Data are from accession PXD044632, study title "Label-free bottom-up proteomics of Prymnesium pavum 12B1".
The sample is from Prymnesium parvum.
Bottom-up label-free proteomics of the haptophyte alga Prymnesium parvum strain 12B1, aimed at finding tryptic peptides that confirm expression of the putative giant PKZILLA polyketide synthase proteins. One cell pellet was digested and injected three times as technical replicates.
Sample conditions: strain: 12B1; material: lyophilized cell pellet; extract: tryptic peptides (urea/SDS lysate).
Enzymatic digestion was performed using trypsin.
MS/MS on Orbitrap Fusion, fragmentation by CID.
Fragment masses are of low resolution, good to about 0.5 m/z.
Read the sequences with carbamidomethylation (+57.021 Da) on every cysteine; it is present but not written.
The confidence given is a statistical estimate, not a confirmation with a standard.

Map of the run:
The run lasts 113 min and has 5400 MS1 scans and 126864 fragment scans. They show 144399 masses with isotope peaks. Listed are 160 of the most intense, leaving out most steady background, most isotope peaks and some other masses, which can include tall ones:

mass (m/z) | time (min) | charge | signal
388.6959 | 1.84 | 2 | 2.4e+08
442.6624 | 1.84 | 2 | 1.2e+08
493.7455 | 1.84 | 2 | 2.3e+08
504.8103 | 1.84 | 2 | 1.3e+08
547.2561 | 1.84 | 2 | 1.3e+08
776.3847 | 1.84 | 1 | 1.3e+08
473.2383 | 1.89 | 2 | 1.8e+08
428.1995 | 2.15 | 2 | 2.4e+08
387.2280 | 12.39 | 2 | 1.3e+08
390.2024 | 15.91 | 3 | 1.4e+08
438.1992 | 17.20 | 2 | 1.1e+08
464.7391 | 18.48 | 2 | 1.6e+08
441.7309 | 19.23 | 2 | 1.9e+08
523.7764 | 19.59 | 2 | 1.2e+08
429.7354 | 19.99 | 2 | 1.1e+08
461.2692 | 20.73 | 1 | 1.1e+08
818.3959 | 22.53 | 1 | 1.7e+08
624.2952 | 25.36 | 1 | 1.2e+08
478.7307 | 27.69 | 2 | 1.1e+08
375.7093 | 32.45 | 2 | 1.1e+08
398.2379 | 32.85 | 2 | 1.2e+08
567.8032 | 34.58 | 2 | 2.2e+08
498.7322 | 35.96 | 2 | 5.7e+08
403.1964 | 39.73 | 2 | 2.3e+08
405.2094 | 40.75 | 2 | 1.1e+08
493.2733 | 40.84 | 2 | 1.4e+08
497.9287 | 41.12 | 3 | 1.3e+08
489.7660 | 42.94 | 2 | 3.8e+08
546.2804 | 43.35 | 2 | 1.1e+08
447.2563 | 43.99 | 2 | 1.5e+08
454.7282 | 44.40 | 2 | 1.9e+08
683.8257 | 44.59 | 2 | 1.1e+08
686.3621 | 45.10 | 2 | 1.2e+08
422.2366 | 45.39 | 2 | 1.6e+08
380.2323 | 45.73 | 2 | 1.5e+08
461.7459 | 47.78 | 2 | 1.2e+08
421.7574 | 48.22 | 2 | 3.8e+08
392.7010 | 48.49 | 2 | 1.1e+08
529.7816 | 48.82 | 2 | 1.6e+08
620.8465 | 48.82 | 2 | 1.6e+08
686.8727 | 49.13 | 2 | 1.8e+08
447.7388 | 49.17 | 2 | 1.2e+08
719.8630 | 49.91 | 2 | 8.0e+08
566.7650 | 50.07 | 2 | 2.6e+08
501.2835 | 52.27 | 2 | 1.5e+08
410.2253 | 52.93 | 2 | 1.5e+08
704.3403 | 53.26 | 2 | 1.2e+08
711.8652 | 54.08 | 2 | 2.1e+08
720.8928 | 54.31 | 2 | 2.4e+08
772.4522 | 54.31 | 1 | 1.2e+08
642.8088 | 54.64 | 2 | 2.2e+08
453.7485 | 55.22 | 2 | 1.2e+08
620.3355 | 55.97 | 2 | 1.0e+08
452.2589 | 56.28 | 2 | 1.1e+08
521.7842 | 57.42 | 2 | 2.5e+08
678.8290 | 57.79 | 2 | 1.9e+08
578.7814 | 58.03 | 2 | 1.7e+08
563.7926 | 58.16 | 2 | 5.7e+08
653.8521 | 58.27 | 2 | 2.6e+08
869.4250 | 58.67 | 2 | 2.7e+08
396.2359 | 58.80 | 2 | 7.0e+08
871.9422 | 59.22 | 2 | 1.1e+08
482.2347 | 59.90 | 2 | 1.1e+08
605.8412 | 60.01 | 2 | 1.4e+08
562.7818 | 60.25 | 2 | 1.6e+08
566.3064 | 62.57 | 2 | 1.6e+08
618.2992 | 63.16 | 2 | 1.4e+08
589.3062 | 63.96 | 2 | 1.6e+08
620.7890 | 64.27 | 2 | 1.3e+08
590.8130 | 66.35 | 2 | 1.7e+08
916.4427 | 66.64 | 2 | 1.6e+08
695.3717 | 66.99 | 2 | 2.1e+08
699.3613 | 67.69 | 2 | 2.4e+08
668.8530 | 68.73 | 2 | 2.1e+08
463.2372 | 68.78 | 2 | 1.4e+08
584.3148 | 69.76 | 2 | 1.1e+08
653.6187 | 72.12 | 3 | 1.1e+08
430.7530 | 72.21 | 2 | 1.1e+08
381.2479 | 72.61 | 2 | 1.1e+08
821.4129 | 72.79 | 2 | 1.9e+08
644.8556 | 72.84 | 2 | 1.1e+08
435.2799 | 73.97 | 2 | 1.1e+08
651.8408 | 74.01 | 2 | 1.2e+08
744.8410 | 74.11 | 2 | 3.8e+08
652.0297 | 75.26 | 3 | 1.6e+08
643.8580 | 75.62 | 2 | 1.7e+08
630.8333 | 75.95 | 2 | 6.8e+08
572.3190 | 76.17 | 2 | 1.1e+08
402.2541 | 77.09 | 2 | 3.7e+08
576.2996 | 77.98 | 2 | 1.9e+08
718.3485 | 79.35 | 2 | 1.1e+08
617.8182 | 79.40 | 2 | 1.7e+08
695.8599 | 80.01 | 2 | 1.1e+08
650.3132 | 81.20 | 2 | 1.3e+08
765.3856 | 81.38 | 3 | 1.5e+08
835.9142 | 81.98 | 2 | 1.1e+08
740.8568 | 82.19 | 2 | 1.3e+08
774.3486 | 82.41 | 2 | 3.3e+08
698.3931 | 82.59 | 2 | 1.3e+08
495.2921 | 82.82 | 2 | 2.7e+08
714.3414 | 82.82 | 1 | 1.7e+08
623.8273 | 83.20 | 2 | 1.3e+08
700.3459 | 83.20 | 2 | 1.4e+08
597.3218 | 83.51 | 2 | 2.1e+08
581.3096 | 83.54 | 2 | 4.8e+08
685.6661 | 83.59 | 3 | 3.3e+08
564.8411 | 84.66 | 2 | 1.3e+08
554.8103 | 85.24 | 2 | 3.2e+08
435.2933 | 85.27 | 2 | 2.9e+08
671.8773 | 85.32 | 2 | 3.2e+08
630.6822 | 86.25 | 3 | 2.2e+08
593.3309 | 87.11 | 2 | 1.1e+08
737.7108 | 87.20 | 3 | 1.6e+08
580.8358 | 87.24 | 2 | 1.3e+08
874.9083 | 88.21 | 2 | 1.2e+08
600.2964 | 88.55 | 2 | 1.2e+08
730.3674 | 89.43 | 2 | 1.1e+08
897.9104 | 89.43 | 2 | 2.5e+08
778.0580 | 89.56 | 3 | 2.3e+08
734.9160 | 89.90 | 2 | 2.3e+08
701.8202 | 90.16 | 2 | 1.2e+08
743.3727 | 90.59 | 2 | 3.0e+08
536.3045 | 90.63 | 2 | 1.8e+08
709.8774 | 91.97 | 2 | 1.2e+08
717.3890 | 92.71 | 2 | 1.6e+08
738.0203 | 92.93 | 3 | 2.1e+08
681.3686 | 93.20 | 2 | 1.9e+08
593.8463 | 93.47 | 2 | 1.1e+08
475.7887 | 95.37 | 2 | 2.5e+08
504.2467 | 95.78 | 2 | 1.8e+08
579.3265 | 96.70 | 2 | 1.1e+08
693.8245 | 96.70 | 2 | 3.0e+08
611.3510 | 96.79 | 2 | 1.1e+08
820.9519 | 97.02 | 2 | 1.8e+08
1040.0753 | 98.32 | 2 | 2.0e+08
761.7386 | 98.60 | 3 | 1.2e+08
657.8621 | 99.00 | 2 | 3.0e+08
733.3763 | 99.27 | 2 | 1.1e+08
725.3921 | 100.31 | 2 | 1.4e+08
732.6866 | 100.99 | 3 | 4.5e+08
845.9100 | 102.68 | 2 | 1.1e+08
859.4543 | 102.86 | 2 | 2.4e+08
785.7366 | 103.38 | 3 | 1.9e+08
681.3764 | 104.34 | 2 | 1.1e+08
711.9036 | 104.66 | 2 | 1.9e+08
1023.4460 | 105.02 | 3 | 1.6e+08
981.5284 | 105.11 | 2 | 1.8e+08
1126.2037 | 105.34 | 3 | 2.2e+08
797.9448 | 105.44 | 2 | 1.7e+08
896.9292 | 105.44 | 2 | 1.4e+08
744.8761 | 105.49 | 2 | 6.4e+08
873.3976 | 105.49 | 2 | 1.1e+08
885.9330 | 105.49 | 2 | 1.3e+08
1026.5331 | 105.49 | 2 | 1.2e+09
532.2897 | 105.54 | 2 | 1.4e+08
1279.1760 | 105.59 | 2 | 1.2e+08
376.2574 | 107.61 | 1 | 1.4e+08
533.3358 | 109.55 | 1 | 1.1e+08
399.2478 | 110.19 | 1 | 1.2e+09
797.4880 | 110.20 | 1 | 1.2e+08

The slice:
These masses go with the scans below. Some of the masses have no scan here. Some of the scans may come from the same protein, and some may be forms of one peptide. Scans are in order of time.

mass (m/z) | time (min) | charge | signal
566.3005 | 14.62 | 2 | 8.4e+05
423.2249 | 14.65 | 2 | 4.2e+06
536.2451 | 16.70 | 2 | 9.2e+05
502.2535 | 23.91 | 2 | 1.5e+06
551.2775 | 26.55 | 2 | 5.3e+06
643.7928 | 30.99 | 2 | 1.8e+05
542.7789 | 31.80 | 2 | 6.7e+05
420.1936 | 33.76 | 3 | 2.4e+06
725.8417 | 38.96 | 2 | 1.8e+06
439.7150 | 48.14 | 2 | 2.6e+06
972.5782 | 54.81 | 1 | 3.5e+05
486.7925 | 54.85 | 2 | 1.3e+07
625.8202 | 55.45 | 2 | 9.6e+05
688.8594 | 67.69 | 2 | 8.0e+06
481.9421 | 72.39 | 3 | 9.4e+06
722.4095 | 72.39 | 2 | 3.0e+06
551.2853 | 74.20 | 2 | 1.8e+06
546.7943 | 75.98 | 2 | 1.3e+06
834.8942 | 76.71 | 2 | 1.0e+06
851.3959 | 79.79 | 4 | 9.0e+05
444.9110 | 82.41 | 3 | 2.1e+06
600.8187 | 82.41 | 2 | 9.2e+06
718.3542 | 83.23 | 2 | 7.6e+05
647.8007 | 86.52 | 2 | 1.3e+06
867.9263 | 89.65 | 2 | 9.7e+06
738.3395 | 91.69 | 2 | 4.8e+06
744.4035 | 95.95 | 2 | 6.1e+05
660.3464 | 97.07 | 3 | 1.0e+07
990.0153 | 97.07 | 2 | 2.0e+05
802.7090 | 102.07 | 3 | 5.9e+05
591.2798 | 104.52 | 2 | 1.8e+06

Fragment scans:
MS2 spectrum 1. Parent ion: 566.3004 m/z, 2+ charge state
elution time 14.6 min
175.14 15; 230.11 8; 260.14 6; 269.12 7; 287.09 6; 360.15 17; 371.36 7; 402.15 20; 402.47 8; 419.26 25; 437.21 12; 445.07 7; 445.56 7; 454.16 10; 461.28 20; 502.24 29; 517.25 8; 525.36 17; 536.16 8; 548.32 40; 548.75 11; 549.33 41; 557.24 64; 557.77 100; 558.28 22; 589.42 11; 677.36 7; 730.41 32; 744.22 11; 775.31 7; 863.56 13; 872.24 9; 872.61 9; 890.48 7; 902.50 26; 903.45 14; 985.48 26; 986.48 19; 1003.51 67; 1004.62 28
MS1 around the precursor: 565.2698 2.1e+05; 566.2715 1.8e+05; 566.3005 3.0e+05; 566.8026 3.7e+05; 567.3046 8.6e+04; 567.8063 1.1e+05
Matched peaks: 260.14 y2, 517.25 y4, 730.41 y6, 902.50 y8, 1003.51 y9, 502.24 y9++, 230.11 b2, 287.09 b3, 402.15 b4, 744.22 b7, 985.48 b9, 371.36 y3-NH3, 269.12 b3-H2O, 557.77 precursor-H2O++, 903.45 y8 isotope, 1004.62 y9 isotope
Assignment: KTGDNVEQIK [99%]
From: Prolycopene isomerase (crtISO, A0A2D2AH26)

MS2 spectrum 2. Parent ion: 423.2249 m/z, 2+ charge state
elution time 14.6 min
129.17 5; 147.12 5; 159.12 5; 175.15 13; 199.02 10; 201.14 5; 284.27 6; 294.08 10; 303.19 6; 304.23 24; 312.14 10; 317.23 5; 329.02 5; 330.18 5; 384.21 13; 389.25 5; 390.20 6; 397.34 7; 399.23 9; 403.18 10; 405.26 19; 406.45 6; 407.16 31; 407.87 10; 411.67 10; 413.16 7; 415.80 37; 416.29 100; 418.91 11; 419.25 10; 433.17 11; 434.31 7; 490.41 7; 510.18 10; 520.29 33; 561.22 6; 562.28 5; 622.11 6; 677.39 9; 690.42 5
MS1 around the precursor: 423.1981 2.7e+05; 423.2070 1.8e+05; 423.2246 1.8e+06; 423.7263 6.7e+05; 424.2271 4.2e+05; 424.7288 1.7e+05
Matched peaks: no ion series assigned
Assignment: not identified

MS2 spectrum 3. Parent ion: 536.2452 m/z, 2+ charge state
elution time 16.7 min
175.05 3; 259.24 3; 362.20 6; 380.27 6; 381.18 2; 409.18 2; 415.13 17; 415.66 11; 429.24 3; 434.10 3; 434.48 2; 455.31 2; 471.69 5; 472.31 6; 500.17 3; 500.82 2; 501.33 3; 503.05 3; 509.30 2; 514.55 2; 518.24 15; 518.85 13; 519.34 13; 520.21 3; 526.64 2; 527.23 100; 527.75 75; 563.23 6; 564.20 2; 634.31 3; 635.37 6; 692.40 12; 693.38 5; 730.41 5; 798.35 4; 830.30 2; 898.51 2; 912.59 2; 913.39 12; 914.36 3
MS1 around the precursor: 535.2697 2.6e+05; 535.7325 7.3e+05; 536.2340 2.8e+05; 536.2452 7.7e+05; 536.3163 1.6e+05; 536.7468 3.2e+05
Matched peaks: 175.05 y1, 434.10 y3, 563.23 y4, 692.40 y5, 415.13 y6++, 471.69 y7++, 380.27 b3, 509.30 b4, 798.35 b6, 362.20 b3-H2O, 527.23 precursor-H2O++, 381.18 b3 isotope, 564.20 y4 isotope, 693.38 y5 isotope
Assignment: ELHEECVR [99%]
From: asparagine synthase (glutamine-hydrolyzing) (AB1Y20_021799, A0AB34JMG7)

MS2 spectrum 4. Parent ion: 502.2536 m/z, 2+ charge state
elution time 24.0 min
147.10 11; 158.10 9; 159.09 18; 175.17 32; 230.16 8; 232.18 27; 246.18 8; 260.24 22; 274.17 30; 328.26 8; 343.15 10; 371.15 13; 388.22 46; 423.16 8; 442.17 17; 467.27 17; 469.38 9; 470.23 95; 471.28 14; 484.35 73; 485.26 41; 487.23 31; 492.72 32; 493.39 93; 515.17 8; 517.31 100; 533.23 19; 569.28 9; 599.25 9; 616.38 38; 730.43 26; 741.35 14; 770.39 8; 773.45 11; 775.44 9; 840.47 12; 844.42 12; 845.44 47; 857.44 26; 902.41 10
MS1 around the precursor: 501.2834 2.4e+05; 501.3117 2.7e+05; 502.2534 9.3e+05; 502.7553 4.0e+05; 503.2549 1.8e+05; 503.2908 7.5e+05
Compared with scan 1, the neutral mass is about 128.09 Da lighter. The peaks in common include scan 1's y2, y4, y6 and y8. Shifted by that mass: that scan's b3 to 159.09 (b2 here), b4 to 274.17 (b3 here), b9 to 857.44 (b8 here).
Matched peaks: 147.10 y1, 260.24 y2, 517.31 y4, 616.38 y5, 730.43 y6, 845.44 y7, 423.16 y7++, 902.41 y8, 159.09 b2, 274.17 b3, 487.23 b5, 857.44 b8, 371.15 b4-NH3, 470.23 b5-NH3, 599.25 b6-NH3, 840.47 b8-NH3, 246.18 a3, 388.22 y3 or b4, 493.39 precursor-H2O++, 471.28 b5-NH3 isotope
Assignment: TGDNVEQIK [99%]
From: Prolycopene isomerase (crtISO, A0A2D2AH26)

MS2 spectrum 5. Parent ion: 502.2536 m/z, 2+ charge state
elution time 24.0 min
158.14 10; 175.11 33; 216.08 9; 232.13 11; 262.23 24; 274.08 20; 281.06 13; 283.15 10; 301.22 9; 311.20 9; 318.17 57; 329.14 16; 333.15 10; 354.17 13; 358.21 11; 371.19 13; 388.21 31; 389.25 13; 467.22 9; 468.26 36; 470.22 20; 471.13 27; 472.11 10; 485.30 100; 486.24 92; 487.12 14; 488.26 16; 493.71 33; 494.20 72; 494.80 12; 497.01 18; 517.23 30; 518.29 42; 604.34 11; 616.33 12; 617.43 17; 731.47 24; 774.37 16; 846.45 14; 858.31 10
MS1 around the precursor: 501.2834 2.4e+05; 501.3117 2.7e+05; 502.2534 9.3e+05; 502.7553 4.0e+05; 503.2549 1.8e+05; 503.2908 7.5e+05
Same precursor as scan 4 and at about the same time. The peaks in common include scan 4's b3, y4 and y5.
Matched peaks: 388.21 y3, 517.23 y4, 616.33 y5, 274.08 b3, 371.19 y3-NH3, 470.22 b5-NH3, 494.20 precursor-NH3++
Assignment: TGDNVEQIK [90%]
From: Prolycopene isomerase (crtISO, A0A2D2AH26)

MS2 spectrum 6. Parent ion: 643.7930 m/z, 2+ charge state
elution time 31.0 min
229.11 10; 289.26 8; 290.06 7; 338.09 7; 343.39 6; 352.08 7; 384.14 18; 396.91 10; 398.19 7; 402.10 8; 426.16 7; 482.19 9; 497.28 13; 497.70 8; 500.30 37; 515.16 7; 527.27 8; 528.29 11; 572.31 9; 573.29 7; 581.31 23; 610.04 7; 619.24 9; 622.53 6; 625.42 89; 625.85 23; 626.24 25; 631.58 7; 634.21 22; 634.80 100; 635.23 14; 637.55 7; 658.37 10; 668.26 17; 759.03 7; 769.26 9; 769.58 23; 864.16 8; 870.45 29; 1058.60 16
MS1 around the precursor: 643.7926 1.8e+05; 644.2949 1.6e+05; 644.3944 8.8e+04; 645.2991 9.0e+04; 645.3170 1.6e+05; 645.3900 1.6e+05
Matched peaks: 338.09 y2, 581.31 y5, 668.26 y6, 769.58 y7, 870.45 y8, 1058.60 y10, 229.11 b2, 619.24 b6, 500.30 b5-H2O, 634.80 precursor-H2O++
Assignment: LDSTTTSGDAYR [99%]
From: Uncharacterized protein (AB1Y20_012139, A0AB34IQ25)

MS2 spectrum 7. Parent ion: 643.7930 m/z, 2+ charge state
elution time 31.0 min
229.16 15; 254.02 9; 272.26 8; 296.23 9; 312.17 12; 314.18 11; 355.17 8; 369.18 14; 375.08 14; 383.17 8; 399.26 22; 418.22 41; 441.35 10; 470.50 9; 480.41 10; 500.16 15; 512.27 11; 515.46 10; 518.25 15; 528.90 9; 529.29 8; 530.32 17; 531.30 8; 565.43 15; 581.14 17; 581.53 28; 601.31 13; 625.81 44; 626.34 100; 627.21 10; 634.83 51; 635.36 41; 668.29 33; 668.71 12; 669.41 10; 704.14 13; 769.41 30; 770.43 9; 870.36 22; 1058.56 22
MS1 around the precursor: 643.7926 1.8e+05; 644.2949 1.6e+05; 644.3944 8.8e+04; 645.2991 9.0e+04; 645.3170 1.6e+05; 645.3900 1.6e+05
Same precursor as scan 6 and at about the same time. Recurring here: scan 6's b2, y6, y7, y8 and y10.
Matched peaks: 668.29 y6, 769.41 y7, 870.36 y8, 1058.56 y10, 229.16 b2, 518.25 b5, 399.26 b4-H2O, 601.31 b6-H2O, 634.83 precursor-H2O++, 770.43 y7 isotope
Assignment: LDSTTTSGDAYR [90%]
From: Uncharacterized protein (AB1Y20_012139, A0AB34IQ25)

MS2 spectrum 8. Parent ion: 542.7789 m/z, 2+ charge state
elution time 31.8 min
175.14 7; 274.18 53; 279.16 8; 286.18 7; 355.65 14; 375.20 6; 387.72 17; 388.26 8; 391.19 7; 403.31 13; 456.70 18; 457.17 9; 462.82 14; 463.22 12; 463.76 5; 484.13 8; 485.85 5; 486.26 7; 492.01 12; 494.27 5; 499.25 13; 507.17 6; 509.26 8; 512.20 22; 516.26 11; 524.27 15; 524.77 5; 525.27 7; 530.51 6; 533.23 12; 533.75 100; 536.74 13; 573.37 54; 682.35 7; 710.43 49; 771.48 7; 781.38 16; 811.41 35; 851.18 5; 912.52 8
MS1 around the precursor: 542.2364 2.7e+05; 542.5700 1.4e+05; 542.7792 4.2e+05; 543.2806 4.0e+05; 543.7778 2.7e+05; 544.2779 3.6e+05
Matched peaks: 175.14 y1, 274.18 y2, 403.31 y3, 516.26 y4, 573.37 y5, 710.43 y6, 355.65 y6++, 781.38 y7, 391.19 y7++, 912.52 y8, 456.70 y8++, 375.20 b4, 512.20 b5, 682.35 b7, 811.41 b8, 499.25 y4-NH3, 286.18 b3-H2O, 494.27 b5-H2O, 533.75 precursor-H2O++
Assignment: ATMAHGLEVR [99%]
From: asparagine synthase (glutamine-hydrolyzing) (AB1Y20_021799, A0AB34JMG7)

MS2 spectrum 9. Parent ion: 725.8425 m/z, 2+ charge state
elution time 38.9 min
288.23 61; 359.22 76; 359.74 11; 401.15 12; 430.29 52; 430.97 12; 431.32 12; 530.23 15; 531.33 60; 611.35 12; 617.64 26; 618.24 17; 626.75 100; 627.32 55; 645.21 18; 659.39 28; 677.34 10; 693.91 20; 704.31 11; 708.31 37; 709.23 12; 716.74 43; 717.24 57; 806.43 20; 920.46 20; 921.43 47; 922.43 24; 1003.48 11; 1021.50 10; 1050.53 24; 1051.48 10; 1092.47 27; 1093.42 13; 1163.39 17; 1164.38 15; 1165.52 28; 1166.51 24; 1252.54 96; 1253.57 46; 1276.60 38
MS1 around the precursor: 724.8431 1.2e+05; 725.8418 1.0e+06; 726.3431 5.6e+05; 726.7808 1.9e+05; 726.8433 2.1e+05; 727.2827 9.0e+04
Matched peaks: 288.23 y2, 359.22 y3, 430.29 y4, 531.33 y5, 659.39 y6, 806.43 y7, 921.43 y8, 1050.53 y9, 1165.52 y10, 1252.54 y11, 626.75 y11++, 401.15 b4, 530.23 b5, 645.21 b6, 920.46 b8, 1021.50 b9, 1092.47 b10, 1163.39 b11, 1276.60 b12, 1003.48 b9-H2O, 717.24 precursor-H2O++, 922.43 y8 isotope, 1051.48 y9 isotope, 1093.42 b10 isotope, 1164.38 b11 isotope, 1166.51 y10 isotope, 1253.57 y11 isotope
Assignment: VVSDEDM[Oxidation]QTAALR [99%]
From: asparagine synthase (glutamine-hydrolyzing) (AB1Y20_021799, A0AB34JMG7)

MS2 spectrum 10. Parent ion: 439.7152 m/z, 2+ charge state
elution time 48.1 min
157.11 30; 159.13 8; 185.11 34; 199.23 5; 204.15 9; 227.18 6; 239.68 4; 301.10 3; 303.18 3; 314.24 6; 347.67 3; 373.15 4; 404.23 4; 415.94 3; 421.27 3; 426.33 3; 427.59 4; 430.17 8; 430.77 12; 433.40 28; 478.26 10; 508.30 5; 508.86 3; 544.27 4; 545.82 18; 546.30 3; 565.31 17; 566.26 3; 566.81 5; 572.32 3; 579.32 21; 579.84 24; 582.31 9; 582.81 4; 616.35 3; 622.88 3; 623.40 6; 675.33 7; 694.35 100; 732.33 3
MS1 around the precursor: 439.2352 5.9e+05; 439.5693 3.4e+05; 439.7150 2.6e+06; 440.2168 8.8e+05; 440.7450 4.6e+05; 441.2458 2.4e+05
Matched peaks: no ion series assigned
Assignment: unassigned

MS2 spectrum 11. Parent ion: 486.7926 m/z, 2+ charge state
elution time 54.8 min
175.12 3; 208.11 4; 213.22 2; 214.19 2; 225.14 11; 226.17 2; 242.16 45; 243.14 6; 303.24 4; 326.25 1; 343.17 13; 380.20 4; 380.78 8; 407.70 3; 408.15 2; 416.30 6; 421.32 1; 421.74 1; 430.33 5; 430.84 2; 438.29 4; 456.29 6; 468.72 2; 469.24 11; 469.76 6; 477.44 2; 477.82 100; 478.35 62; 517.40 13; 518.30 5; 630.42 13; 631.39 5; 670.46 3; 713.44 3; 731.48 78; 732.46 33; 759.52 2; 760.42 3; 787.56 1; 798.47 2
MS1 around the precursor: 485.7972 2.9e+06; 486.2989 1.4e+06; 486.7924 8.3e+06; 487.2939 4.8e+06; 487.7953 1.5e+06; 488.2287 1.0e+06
Matched peaks: 175.12 y1, 303.24 y2, 416.30 y3, 517.40 y4, 630.42 y5, 731.48 y6, 430.33 y7++, 242.16 b2, 343.17 b3, 456.29 b4, 670.46 b6, 798.47 b7, 713.44 y6-H2O, 225.14 b2-NH3, 438.29 b4-H2O, 214.19 a2, 477.82 precursor-H2O++, 518.30 y4 isotope, 631.39 y5 isotope, 732.46 y6 isotope
Assignment: LQTLTLQR [99%]
From: asparagine synthase (glutamine-hydrolyzing) (AB1Y20_021799, A0AB34JMG7)

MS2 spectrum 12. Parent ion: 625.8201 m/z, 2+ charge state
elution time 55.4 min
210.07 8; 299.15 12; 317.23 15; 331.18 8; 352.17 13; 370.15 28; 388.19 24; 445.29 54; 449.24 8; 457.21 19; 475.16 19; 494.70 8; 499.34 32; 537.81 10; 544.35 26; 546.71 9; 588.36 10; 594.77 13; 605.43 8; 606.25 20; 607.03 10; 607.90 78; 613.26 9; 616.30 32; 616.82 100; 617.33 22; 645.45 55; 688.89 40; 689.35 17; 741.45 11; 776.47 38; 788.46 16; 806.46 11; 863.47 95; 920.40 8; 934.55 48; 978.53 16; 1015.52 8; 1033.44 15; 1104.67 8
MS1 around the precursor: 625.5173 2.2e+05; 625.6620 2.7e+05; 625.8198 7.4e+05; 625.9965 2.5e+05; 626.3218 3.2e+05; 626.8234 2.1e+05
Matched peaks: 331.18 y3, 445.29 y4, 544.35 y5, 645.45 y6, 776.47 y7, 863.47 y8, 934.55 y9, 546.71 y11++, 317.23 b4, 388.19 b5, 475.16 b6, 606.25 b7, 806.46 b9, 920.40 b10, 1033.44 b11, 1104.67 b12, 537.81 y11-H2O++, 299.15 b4-H2O, 370.15 b5-H2O, 457.21 b6-H2O, 689.35 b8-H2O, 788.46 b9-H2O, 1015.52 b11-H2O, 588.36 y12-H2O++ or b7-H2O, 616.82 precursor-H2O++
Assignment: GTSAASMTVNLAK [99%]
From: Amino acid transporter transmembrane domain-containing protein (AB1Y20_023714, A0AB34JEG8)

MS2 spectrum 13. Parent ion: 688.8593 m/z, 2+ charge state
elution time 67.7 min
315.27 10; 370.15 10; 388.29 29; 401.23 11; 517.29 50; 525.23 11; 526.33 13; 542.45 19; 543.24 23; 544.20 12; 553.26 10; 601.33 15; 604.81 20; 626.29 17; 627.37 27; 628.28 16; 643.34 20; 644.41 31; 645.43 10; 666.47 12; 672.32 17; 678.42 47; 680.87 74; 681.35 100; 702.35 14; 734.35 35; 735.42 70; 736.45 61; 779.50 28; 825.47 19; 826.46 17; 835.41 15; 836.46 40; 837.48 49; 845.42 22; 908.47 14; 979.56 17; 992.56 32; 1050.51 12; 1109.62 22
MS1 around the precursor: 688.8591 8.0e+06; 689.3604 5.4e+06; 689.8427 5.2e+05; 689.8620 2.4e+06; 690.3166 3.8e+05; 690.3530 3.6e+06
Matched peaks: 734.35 y6, 835.41 y7, 542.45 b6, 643.34 b7, 525.23 b6-NH3, 626.29 b7-NH3
Assignment: AVVSNATPFDTVR [60%]; else anything else [40%]
From: Prolycopene isomerase (crtISO, A0A2D2AH26), if the peptide is right

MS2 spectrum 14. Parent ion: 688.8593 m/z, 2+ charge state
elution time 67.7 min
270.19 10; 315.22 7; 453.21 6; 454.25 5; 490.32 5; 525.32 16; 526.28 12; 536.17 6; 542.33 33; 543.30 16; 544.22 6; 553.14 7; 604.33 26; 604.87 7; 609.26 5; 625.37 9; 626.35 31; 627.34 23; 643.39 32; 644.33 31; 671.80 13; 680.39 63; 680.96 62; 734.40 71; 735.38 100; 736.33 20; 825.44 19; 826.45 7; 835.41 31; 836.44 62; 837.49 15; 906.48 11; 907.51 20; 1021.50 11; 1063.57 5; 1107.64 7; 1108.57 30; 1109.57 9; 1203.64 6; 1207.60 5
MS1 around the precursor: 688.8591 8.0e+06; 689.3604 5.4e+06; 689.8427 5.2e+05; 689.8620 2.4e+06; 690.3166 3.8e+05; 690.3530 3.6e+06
Matched peaks: 490.32 y4, 734.40 y6, 835.41 y7, 906.48 y8, 1107.64 y10, 270.19 b3, 542.33 b6, 643.39 b7, 453.21 b5-H2O, 525.32 b6-NH3, 625.37 b7-H2O, 626.35 b7-NH3, 543.30 b6 isotope
Assignment: AVVSNATPFDTVR [90%]
From: Prolycopene isomerase (crtISO, A0A2D2AH26)

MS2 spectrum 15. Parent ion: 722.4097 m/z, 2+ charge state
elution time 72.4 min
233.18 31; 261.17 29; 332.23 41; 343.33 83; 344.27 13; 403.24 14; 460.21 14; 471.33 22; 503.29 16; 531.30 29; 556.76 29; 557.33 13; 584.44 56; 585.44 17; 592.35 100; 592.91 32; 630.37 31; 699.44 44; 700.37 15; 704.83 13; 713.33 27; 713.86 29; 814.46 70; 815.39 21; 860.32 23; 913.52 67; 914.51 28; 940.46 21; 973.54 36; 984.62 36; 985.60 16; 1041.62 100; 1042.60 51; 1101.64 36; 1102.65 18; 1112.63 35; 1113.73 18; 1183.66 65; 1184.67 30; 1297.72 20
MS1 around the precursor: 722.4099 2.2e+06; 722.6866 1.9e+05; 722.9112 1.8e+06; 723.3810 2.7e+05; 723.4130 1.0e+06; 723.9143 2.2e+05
Matched peaks: 343.33 y3, 471.33 y4, 584.44 y5, 699.44 y6, 814.46 y7, 913.52 y8, 984.62 y9, 1041.62 y10, 1112.63 y11, 556.76 y11++, 1183.66 y12, 592.35 y12++, 261.17 b2, 332.23 b3, 403.24 b4, 460.21 b5, 531.30 b6, 630.37 b7, 860.32 b9, 973.54 b10, 1101.64 b11, 1297.72 b13, 233.18 a2, 503.29 a6, 713.33 precursor-H2O++, 585.44 y5 isotope, 700.37 y6 isotope, 815.39 y7 isotope, 914.51 y8 isotope, 985.60 y9 isotope, 1042.60 y10 isotope, 1102.65 b11 isotope, 1113.73 y11 isotope, 1184.67 y12 isotope
Assignment: FLAAGAVDDLKPVK [99%]
From: asparagine synthase (glutamine-hydrolyzing) (AB1Y20_021799, A0AB34JMG7)

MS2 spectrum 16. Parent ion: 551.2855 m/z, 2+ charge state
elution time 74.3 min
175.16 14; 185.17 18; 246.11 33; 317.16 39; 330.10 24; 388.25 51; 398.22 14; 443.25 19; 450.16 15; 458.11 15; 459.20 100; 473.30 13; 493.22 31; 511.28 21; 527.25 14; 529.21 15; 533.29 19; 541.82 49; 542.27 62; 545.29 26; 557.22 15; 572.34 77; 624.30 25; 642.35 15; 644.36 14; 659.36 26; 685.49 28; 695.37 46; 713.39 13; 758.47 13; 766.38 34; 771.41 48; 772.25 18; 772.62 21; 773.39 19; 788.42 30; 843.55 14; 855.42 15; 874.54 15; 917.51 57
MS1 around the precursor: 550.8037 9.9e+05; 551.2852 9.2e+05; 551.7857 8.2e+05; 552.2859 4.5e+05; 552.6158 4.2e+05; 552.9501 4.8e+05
Matched peaks: 175.16 y1, 473.30 y4, 659.36 y5, 788.42 y6, 917.51 y7, 459.20 y7++, 185.17 b2, 443.25 b4, 642.35 y5-NH3, 771.41 y6-NH3, 542.27 precursor-H2O++, 772.25 y6-NH3 isotope
Assignment: AIEEWNALR [98%]
From: Prolycopene isomerase (crtISO, A0A2D2AH26)

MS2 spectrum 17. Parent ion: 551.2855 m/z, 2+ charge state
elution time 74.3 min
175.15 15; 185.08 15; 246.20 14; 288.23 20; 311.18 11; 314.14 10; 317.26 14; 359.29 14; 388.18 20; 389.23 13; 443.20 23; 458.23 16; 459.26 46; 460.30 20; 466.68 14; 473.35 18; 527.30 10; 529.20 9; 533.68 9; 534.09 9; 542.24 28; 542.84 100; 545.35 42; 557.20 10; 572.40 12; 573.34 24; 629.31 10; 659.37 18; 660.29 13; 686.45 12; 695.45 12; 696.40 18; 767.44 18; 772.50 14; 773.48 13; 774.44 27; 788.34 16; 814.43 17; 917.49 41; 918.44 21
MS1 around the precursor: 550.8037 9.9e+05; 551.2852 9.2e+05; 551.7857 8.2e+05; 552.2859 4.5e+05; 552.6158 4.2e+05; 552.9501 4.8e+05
Same precursor as scan 16 and at about the same time. Shared peaks include that scan's b2, b4, y1, y4, y5, y6, y7 and y7++.
Matched peaks: 175.15 y1, 288.23 y2, 359.29 y3, 473.35 y4, 659.37 y5, 788.34 y6, 917.49 y7, 459.26 y7++, 185.08 b2, 314.14 b3, 443.20 b4, 629.31 b5, 814.43 b7, 542.24 precursor-H2O++, 918.44 y7 isotope
Assignment: AIEEWNALR [99%]
From: Prolycopene isomerase (crtISO, A0A2D2AH26)

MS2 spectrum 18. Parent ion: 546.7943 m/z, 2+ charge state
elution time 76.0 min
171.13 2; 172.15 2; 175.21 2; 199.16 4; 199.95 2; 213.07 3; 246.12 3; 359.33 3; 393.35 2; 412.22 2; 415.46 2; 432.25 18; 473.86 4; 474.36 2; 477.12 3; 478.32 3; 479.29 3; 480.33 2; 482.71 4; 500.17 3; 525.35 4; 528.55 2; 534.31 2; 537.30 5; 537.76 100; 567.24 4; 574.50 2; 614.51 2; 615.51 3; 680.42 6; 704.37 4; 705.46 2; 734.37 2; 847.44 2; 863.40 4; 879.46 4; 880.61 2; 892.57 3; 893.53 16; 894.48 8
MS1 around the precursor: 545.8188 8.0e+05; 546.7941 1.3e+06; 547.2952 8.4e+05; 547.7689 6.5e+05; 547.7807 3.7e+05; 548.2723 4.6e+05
Matched peaks: 246.12 y2, 359.33 y3, 863.40 y7, 432.25 y7++, 482.71 y8++, 734.37 b7, 847.44 b8, 537.76 precursor-H2O++
Assignment: AGTPM[Oxidation]FLLAR [99%]
From: asparagine synthase (glutamine-hydrolyzing) (AB1Y20_021799, A0AB34JMG7)

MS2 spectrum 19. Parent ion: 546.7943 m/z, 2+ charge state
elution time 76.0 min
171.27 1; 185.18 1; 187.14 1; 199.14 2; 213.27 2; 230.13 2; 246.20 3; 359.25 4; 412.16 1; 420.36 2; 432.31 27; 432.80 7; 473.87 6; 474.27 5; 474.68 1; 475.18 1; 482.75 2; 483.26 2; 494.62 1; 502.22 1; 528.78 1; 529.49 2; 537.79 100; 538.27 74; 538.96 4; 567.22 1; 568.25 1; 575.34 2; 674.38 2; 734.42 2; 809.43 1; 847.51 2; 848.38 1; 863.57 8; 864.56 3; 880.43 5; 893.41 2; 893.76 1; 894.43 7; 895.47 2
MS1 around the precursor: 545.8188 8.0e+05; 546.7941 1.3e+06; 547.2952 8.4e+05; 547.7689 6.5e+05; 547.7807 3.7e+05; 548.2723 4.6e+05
The same precursor as scan 18 and at about the same time. The peaks in common include that scan's b7, b8, y2, y3, y7, y7++ and y8++.
Matched peaks: 246.20 y2, 359.25 y3, 863.57 y7, 432.31 y7++, 482.75 y8++, 230.13 b3, 474.27 b5, 734.42 b7, 847.51 b8, 473.87 y8-H2O++, 537.79 precursor-H2O++, 848.38 b8 isotope, 864.56 y7 isotope
Assignment: AGTPM[Oxidation]FLLAR [98%]
From: asparagine synthase (glutamine-hydrolyzing) (AB1Y20_021799, A0AB34JMG7)

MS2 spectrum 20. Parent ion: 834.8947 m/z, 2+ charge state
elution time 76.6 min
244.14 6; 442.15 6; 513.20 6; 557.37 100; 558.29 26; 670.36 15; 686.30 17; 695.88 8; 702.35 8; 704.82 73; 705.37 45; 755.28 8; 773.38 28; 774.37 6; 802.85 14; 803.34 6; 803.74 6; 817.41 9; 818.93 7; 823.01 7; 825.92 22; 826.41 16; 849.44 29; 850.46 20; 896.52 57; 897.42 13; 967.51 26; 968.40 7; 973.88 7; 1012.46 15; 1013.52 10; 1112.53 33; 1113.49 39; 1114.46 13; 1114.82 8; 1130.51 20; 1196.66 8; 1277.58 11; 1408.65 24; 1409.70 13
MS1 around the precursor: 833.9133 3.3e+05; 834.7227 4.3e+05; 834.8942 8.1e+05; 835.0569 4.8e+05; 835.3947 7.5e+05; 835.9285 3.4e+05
Matched peaks: 557.37 y5, 670.36 y6, 896.52 y8, 967.51 y9, 1196.66 y12, 1408.65 y14, 704.82 y14++, 702.35 b7, 773.38 b8, 1112.53 b11, 442.15 y4-H2O, 695.88 y14-H2O++, 244.14 b2-NH3, 513.20 b5-NH3, 755.28 b8-H2O, 825.92 precursor-H2O++, 558.29 y5 isotope, 774.37 b8 isotope, 897.42 y8 isotope, 968.40 y9 isotope, 1409.70 y14 isotope
Assignment: M[Oxidation]LPDGGDAPELPEGVR [90%]
From: Prolycopene isomerase (crtISO, A0A2D2AH26)

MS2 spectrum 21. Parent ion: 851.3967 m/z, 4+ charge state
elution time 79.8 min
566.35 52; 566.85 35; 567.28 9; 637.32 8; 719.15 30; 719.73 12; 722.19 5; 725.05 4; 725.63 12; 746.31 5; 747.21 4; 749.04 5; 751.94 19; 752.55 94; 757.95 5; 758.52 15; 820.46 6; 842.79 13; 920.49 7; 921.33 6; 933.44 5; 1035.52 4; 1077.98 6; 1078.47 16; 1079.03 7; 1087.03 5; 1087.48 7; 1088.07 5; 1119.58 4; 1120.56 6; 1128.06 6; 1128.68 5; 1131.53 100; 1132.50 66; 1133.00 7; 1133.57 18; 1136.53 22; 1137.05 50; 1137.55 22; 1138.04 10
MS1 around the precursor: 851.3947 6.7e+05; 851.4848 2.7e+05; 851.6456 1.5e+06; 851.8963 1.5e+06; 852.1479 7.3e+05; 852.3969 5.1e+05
Matched peaks: 566.35 y5, 637.32 y6, 920.49 y9, 1131.53 y12, 1087.03 b19++, 1136.53 b20++, 1078.47 b19-NH3++ or b19-H2O++, 1132.50 y12 isotope
Assignment: TIFHSHFPNNNYGNGIEETVPGGPSVACSTAK [60%]; else anything else [40%]
From: asparagine synthase (glutamine-hydrolyzing) (AB1Y20_021799, A0AB34JMG7), if the peptide is right

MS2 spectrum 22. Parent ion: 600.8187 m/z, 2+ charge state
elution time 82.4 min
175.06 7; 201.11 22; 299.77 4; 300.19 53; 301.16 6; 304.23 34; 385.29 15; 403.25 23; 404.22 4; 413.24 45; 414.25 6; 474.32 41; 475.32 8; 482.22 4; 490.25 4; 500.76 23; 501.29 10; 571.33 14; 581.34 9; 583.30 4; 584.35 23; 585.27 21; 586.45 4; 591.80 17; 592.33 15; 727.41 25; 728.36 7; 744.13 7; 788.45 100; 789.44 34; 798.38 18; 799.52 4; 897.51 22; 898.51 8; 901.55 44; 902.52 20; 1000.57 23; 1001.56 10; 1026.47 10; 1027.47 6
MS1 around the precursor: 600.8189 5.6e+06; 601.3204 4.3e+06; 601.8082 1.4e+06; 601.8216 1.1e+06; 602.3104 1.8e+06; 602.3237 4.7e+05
Matched peaks: 175.06 y1, 304.23 y2, 403.25 y3, 474.32 y4, 788.45 y6, 901.55 y7, 1000.57 y8, 500.76 y8++, 201.11 b2, 300.19 b3, 413.24 b4, 727.41 b6, 798.38 b7, 897.51 b8, 1026.47 b9, 584.35 y5-H2O, 581.34 b5-H2O, 385.29 a4, 571.33 a5, 591.80 precursor-H2O++, 404.22 y3 isotope, 414.25 b4 isotope, 475.32 y4 isotope, 728.36 b6 isotope, 789.44 y6 isotope, 799.52 b7 isotope, 898.51 b8 isotope, 902.52 y7 isotope, 1001.56 y8 isotope, 1027.47 b9 isotope
Assignment: AEVLWQAVER [99%]
From: Prolycopene isomerase (crtISO, A0A2D2AH26)

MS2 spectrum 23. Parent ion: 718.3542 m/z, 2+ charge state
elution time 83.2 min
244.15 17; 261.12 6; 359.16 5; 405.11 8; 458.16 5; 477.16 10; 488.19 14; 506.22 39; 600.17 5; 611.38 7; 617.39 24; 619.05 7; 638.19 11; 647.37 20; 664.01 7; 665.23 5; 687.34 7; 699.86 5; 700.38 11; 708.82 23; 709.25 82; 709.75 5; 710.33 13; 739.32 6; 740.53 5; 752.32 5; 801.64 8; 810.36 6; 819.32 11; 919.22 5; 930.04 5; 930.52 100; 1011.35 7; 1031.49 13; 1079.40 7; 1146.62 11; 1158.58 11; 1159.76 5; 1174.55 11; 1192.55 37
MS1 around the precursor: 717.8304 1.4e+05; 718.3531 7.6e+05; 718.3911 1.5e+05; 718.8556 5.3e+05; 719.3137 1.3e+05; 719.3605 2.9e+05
Matched peaks: 244.15 y2, 617.39 y5, 930.52 y8, 1031.49 y9, 1146.62 y10, 647.37 y11++, 405.11 b4, 506.22 b5, 819.32 b8, 1079.40 b10, 1192.55 b11, 488.19 b5-H2O, 1174.55 b11-H2O, 700.38 y6-H2O or b7-H2O, 709.25 precursor-H2O++
Assignment: AAFDTPDTPYLPK [99%]
From: asparagine synthase (glutamine-hydrolyzing) (AB1Y20_021799, A0AB34JMG7)

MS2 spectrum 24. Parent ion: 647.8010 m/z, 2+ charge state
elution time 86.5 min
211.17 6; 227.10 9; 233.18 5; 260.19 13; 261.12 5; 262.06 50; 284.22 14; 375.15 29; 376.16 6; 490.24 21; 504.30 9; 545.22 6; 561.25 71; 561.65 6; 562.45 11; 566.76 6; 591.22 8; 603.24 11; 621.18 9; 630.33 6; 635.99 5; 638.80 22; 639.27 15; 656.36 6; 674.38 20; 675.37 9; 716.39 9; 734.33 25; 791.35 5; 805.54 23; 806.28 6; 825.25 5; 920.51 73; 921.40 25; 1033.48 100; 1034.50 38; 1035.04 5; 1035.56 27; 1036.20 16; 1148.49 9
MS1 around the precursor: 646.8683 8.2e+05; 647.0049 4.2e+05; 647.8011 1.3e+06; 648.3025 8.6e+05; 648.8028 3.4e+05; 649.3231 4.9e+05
Matched peaks: 260.19 y2, 504.30 y4, 561.25 y5, 674.38 y6, 805.54 y7, 920.51 y8, 1033.48 y9, 262.06 b2, 490.24 b4, 621.18 b5, 734.33 b6, 791.35 b7, 1148.49 b10, 656.36 y6-H2O, 603.24 b5-H2O, 716.39 b6-H2O, 375.15 b3 or y3, 638.80 precursor-H2O++, 675.37 y6 isotope, 921.40 y8 isotope, 1034.50 y9 isotope
Assignment: TCLDMLGEDLK [99%]
From: Prolycopene isomerase (crtISO, A0A2D2AH26)

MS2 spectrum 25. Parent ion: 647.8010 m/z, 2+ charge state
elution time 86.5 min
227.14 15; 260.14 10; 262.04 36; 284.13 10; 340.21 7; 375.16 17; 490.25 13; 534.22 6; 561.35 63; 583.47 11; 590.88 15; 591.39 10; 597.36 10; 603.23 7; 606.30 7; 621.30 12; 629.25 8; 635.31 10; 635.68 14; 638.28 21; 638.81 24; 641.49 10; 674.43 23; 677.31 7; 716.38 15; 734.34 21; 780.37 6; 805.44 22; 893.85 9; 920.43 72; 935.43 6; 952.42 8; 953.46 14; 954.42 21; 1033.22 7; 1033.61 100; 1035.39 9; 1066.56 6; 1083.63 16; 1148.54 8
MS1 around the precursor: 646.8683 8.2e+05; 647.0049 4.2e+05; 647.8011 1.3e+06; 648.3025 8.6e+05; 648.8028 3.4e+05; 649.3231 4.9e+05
The same precursor as scan 24 and at about the same time. Shared peaks include scan 24's b6, b10, y2, y5, y6, y7, y8 and y9.
Matched peaks: 260.14 y2, 561.35 y5, 674.43 y6, 805.44 y7, 920.43 y8, 1033.61 y9, 597.36 y10++, 262.04 b2, 490.25 b4, 621.30 b5, 734.34 b6, 1035.39 b9, 1148.54 b10, 603.23 b5-H2O, 716.38 b6-H2O, 375.16 b3 or y3, 638.81 precursor-H2O++
Assignment: TCLDMLGEDLK [99%]
From: Prolycopene isomerase (crtISO, A0A2D2AH26)

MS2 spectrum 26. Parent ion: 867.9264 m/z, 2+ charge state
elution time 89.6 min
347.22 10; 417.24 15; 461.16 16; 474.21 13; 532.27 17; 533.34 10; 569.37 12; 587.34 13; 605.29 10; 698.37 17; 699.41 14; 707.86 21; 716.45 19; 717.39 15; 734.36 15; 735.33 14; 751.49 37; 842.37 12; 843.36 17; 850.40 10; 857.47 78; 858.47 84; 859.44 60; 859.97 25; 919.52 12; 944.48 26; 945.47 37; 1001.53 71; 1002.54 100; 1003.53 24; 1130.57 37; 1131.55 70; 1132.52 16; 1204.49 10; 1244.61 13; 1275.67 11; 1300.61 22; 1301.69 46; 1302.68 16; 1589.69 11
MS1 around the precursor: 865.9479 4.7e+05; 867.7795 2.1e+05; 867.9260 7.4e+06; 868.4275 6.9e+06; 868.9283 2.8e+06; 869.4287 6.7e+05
Matched peaks: 347.22 y3, 461.16 y4, 532.27 y5, 857.47 y8, 944.48 y9, 1001.53 y10, 1130.57 y11, 1300.61 y13, 707.86 y14++, 605.29 b6, 734.36 b7, 698.37 y14-H2O++, 417.24 b4-H2O, 474.21 b5-H2O, 587.34 b6-H2O, 716.45 b7-H2O, 850.40 a9, 858.47 precursor-H2O++
Assignment: SFSIGLEGSPDLANAEK [99%]
From: asparagine synthase (glutamine-hydrolyzing) (AB1Y20_021799, A0AB34JMG7)

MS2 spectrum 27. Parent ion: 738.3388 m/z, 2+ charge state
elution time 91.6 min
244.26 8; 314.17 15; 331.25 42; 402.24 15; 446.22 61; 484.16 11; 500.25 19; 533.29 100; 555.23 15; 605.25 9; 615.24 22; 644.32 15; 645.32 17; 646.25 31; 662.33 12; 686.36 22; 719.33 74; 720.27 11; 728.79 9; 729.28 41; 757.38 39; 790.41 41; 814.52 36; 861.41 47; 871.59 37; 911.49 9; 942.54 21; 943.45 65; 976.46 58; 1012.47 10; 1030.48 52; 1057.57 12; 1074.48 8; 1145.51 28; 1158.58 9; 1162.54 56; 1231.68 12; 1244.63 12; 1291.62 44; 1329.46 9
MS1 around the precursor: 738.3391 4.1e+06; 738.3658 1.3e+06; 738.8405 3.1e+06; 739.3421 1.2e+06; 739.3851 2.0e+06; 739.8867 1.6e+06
Matched peaks: 331.25 y3, 446.22 y4, 533.29 y5, 719.33 y6, 790.41 y7, 861.41 y8, 976.46 y9, 1162.54 y10, 1291.62 y11, 646.25 y11++, 314.17 b3, 500.25 b4, 615.24 b5, 686.36 b6, 757.38 b7, 943.45 b8, 1030.48 b9, 1145.51 b10, 1329.46 b12, 1012.47 b9-H2O, 729.28 precursor-H2O++, 720.27 y6 isotope
Assignment: AIEWDAAWSDPSK [99%]
From: asparagine synthase (glutamine-hydrolyzing) (AB1Y20_021799, A0AB34JMG7)

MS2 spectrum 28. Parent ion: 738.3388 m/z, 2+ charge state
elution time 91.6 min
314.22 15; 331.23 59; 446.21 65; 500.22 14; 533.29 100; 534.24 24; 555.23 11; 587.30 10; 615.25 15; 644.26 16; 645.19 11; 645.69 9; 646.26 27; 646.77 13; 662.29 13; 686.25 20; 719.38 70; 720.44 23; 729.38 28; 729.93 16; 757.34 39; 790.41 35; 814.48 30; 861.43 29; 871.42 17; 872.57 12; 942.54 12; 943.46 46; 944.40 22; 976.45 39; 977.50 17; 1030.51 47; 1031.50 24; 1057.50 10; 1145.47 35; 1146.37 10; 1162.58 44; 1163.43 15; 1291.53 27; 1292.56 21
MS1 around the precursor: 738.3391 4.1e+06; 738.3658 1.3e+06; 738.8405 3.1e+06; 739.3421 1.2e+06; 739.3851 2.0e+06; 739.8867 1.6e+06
Same precursor as scan 27 and at about the same time. The peaks in common include that scan's y5, y6, y7, y8, y9, y10, y11 and y11++.
Matched peaks: 331.23 y3, 446.21 y4, 533.29 y5, 719.38 y6, 790.41 y7, 861.43 y8, 976.45 y9, 1162.58 y10, 1291.53 y11, 646.26 y11++, 314.22 b3, 500.22 b4, 615.25 b5, 686.25 b6, 757.34 b7, 943.46 b8, 1030.51 b9, 1145.47 b10, 587.30 a5, 534.24 y5 isotope, 720.44 y6 isotope, 944.40 b8 isotope, 977.50 y9 isotope, 1031.50 b9 isotope, 1146.37 b10 isotope, 1163.43 y10 isotope, 1292.56 y11 isotope
Assignment: AIEWDAAWSDPSK [99%]
From: asparagine synthase (glutamine-hydrolyzing) (AB1Y20_021799, A0AB34JMG7)

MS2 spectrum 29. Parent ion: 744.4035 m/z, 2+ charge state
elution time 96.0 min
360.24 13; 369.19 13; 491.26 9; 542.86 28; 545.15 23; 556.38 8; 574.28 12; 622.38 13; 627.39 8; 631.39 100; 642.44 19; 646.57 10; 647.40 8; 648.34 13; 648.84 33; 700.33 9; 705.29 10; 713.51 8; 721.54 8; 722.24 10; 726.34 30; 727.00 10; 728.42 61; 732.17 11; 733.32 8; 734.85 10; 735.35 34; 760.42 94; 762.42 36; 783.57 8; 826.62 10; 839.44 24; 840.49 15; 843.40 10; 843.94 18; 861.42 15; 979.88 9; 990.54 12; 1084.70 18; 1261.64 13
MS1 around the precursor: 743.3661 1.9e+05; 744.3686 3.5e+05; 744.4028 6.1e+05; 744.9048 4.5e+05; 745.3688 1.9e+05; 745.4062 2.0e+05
Matched peaks: 360.24 y3, 491.26 y4, 705.29 y6, 762.42 y7, 861.42 y8, 1261.64 y12, 631.39 y12++, 556.38 b5, 627.39 b6, 726.34 b7, 783.57 b8, 735.35 precursor-H2O++
Assignment: LIPTMAVGTIMQGR [99%]
From: Sugar phosphate transporter domain-containing protein (AB1Y20_001652, A0AB34KBY9)

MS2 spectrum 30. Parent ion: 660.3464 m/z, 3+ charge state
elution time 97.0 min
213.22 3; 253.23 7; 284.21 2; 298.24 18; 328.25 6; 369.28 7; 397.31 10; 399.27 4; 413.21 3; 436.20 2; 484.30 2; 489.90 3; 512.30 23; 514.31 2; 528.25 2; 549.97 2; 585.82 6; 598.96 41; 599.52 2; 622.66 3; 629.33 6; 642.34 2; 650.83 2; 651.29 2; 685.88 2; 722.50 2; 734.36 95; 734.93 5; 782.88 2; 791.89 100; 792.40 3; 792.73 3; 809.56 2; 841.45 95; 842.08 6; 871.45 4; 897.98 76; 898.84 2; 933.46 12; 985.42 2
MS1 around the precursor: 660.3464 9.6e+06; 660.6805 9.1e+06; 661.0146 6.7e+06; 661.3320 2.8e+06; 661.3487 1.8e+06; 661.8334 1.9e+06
Matched peaks: 871.45 y7, 436.20 y7++, 585.82 y10++, 629.33 y11++, 734.36 y13++, 791.89 y14++, 841.45 y15++, 897.98 y16++, 598.96 y16+++, 933.46 y17++, 298.24 b3, 397.31 b4, 512.30 b5, 722.50 b7, 809.56 b8, 369.28 a4
Assignment: LAIVDPLSGNQPLFSHDR [99%]
From: asparagine synthase (glutamine-hydrolyzing) (AB1Y20_021799, A0AB34JMG7)

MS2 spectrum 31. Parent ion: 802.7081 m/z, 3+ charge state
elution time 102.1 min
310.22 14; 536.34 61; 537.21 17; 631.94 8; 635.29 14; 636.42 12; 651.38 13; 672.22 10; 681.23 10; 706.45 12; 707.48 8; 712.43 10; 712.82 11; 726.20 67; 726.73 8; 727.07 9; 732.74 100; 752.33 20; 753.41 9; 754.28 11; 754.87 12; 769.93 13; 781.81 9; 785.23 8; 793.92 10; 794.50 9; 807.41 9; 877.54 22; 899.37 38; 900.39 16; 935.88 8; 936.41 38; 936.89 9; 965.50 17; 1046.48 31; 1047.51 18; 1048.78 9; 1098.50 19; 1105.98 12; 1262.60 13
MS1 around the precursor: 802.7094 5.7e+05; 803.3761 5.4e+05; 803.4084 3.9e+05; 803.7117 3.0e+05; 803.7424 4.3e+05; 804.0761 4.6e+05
Matched peaks: 310.22 y2, 536.34 y4, 651.38 y5, 752.33 y6, 899.37 y7, 1046.48 y8, 1105.98 y18++, 769.93 y19+++, 681.23 b12++, 754.28 b13++, 936.41 b16++, 537.21 y4 isotope, 753.41 y6 isotope, 900.39 y7 isotope, 1047.51 y8 isotope
Assignment: VPFLDKDM[Oxidation]LDAVM[Oxidation]FTDPEYK [90%]
From: asparagine synthase (glutamine-hydrolyzing) (AB1Y20_021799, A0AB34JMG7)

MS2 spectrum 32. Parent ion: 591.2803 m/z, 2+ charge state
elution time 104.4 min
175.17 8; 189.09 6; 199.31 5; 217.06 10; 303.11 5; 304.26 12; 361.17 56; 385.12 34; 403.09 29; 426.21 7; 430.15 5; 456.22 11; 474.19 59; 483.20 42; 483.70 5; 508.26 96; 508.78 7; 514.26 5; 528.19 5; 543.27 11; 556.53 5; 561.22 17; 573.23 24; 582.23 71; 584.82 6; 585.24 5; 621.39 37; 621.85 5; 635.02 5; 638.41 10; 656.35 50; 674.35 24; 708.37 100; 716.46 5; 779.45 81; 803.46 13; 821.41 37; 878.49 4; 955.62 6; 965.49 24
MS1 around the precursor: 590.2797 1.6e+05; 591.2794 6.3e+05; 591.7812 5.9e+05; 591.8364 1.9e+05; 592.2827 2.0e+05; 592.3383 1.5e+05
Matched peaks: 175.17 y1, 304.26 y2, 361.17 y3, 508.26 y4, 621.39 y5, 708.37 y6, 779.45 y7, 965.49 y8, 483.20 y8++, 217.06 b2, 403.09 b3, 474.19 b4, 561.22 b5, 674.35 b6, 821.41 b7, 878.49 b8, 385.12 b3-H2O, 456.22 b4-H2O, 543.27 b5-H2O, 656.35 b6-H2O, 803.46 b7-H2O, 189.09 a2, 582.23 precursor-H2O++
Assignment: DTWASIFGER [99%]
From: Amino acid transporter transmembrane domain-containing protein (AB1Y20_023714, A0AB34JEG8)

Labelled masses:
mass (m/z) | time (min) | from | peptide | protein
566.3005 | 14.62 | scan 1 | KTGDNVEQIK | crtISO
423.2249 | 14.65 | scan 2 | unknown | -
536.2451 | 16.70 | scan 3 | ELHEECVR | asparagine synthase (glutamine-hydrolyzing) (A0AB34JMG7)
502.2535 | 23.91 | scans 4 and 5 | TGDNVEQIK | crtISO
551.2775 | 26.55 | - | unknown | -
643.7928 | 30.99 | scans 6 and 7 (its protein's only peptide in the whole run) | LDSTTTSGDAYR | Uncharacterized protein (A0AB34IQ25) (rests on one peptide)
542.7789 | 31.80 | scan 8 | ATMAHGLEVR | asparagine synthase (glutamine-hydrolyzing) (A0AB34JMG7)
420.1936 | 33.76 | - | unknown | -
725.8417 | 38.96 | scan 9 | VVSDEDM[Oxidation]QTAALR | asparagine synthase (glutamine-hydrolyzing) (A0AB34JMG7)
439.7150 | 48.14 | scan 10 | unknown | -
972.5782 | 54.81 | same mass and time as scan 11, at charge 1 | LQTLTLQR | asparagine synthase (glutamine-hydrolyzing) (A0AB34JMG7)
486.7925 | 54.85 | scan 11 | LQTLTLQR | asparagine synthase (glutamine-hydrolyzing) (A0AB34JMG7)
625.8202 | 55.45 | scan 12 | GTSAASMTVNLAK | Amino acid transporter transmembrane domain-containing protein (A0AB34JEG8)
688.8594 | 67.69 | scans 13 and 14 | AVVSNATPFDTVR | crtISO
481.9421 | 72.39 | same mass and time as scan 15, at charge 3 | FLAAGAVDDLKPVK | asparagine synthase (glutamine-hydrolyzing) (A0AB34JMG7)
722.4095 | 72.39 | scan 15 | FLAAGAVDDLKPVK | asparagine synthase (glutamine-hydrolyzing) (A0AB34JMG7)
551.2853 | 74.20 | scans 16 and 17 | AIEEWNALR | crtISO
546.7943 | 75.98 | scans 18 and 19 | AGTPM[Oxidation]FLLAR | asparagine synthase (glutamine-hydrolyzing) (A0AB34JMG7)
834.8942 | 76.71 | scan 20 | M[Oxidation]LPDGGDAPELPEGVR | crtISO
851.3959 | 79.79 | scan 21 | TIFHSHFPNNNYGNGIEETVPGGPSVACSTAK (uncertain) | asparagine synthase (glutamine-hydrolyzing) (A0AB34JMG7), if the peptide is right
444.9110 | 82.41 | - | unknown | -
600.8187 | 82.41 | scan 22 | AEVLWQAVER | crtISO
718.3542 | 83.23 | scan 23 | AAFDTPDTPYLPK | asparagine synthase (glutamine-hydrolyzing) (A0AB34JMG7)
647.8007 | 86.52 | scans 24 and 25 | TCLDMLGEDLK | crtISO
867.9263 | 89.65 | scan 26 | SFSIGLEGSPDLANAEK | asparagine synthase (glutamine-hydrolyzing) (A0AB34JMG7)
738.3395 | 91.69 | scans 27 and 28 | AIEWDAAWSDPSK | asparagine synthase (glutamine-hydrolyzing) (A0AB34JMG7)
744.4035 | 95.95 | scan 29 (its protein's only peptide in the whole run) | LIPTMAVGTIMQGR | Sugar phosphate transporter domain-containing protein (A0AB34KBY9) (rests on one peptide)
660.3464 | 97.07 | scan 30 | LAIVDPLSGNQPLFSHDR | asparagine synthase (glutamine-hydrolyzing) (A0AB34JMG7)
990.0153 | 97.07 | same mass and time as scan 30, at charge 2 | LAIVDPLSGNQPLFSHDR | asparagine synthase (glutamine-hydrolyzing) (A0AB34JMG7)
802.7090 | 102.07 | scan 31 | VPFLDKDM[Oxidation]LDAVM[Oxidation]FTDPEYK | asparagine synthase (glutamine-hydrolyzing) (A0AB34JMG7)
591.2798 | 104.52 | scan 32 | DTWASIFGER | Amino acid transporter transmembrane domain-containing protein (A0AB34JEG8)

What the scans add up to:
- Scans 1, 4, 5, 14, 16, 17, 20, 22, 24 and 25: 7 peptides of Prolycopene isomerase (crtISO, A0A2D2AH26). These scans cover residues 47-56, 169-179, 221-229, 390-418 and 523-532 of its 675 residues. Scan 13 may belong here too.
- Scans 3, 8, 9, 11, 15, 18, 19, 23, 26, 27, 28, 30 and 31: 11 peptides of asparagine synthase (glutamine-hydrolyzing) (AB1Y20_021799, A0AB34JMG7). These scans cover residues 57-64, 95-112, 299-329, 369-378, 412-419, 435-464, 482-494, 523-535 and 583-595 of its 610 residues. Scan 21 may belong here too.
- Scans 12 and 32: 2 peptides of Amino acid transporter transmembrane domain-containing protein (AB1Y20_023714, A0AB34JEG8). These scans cover residues 65-77 and 136-145 of its 492 residues.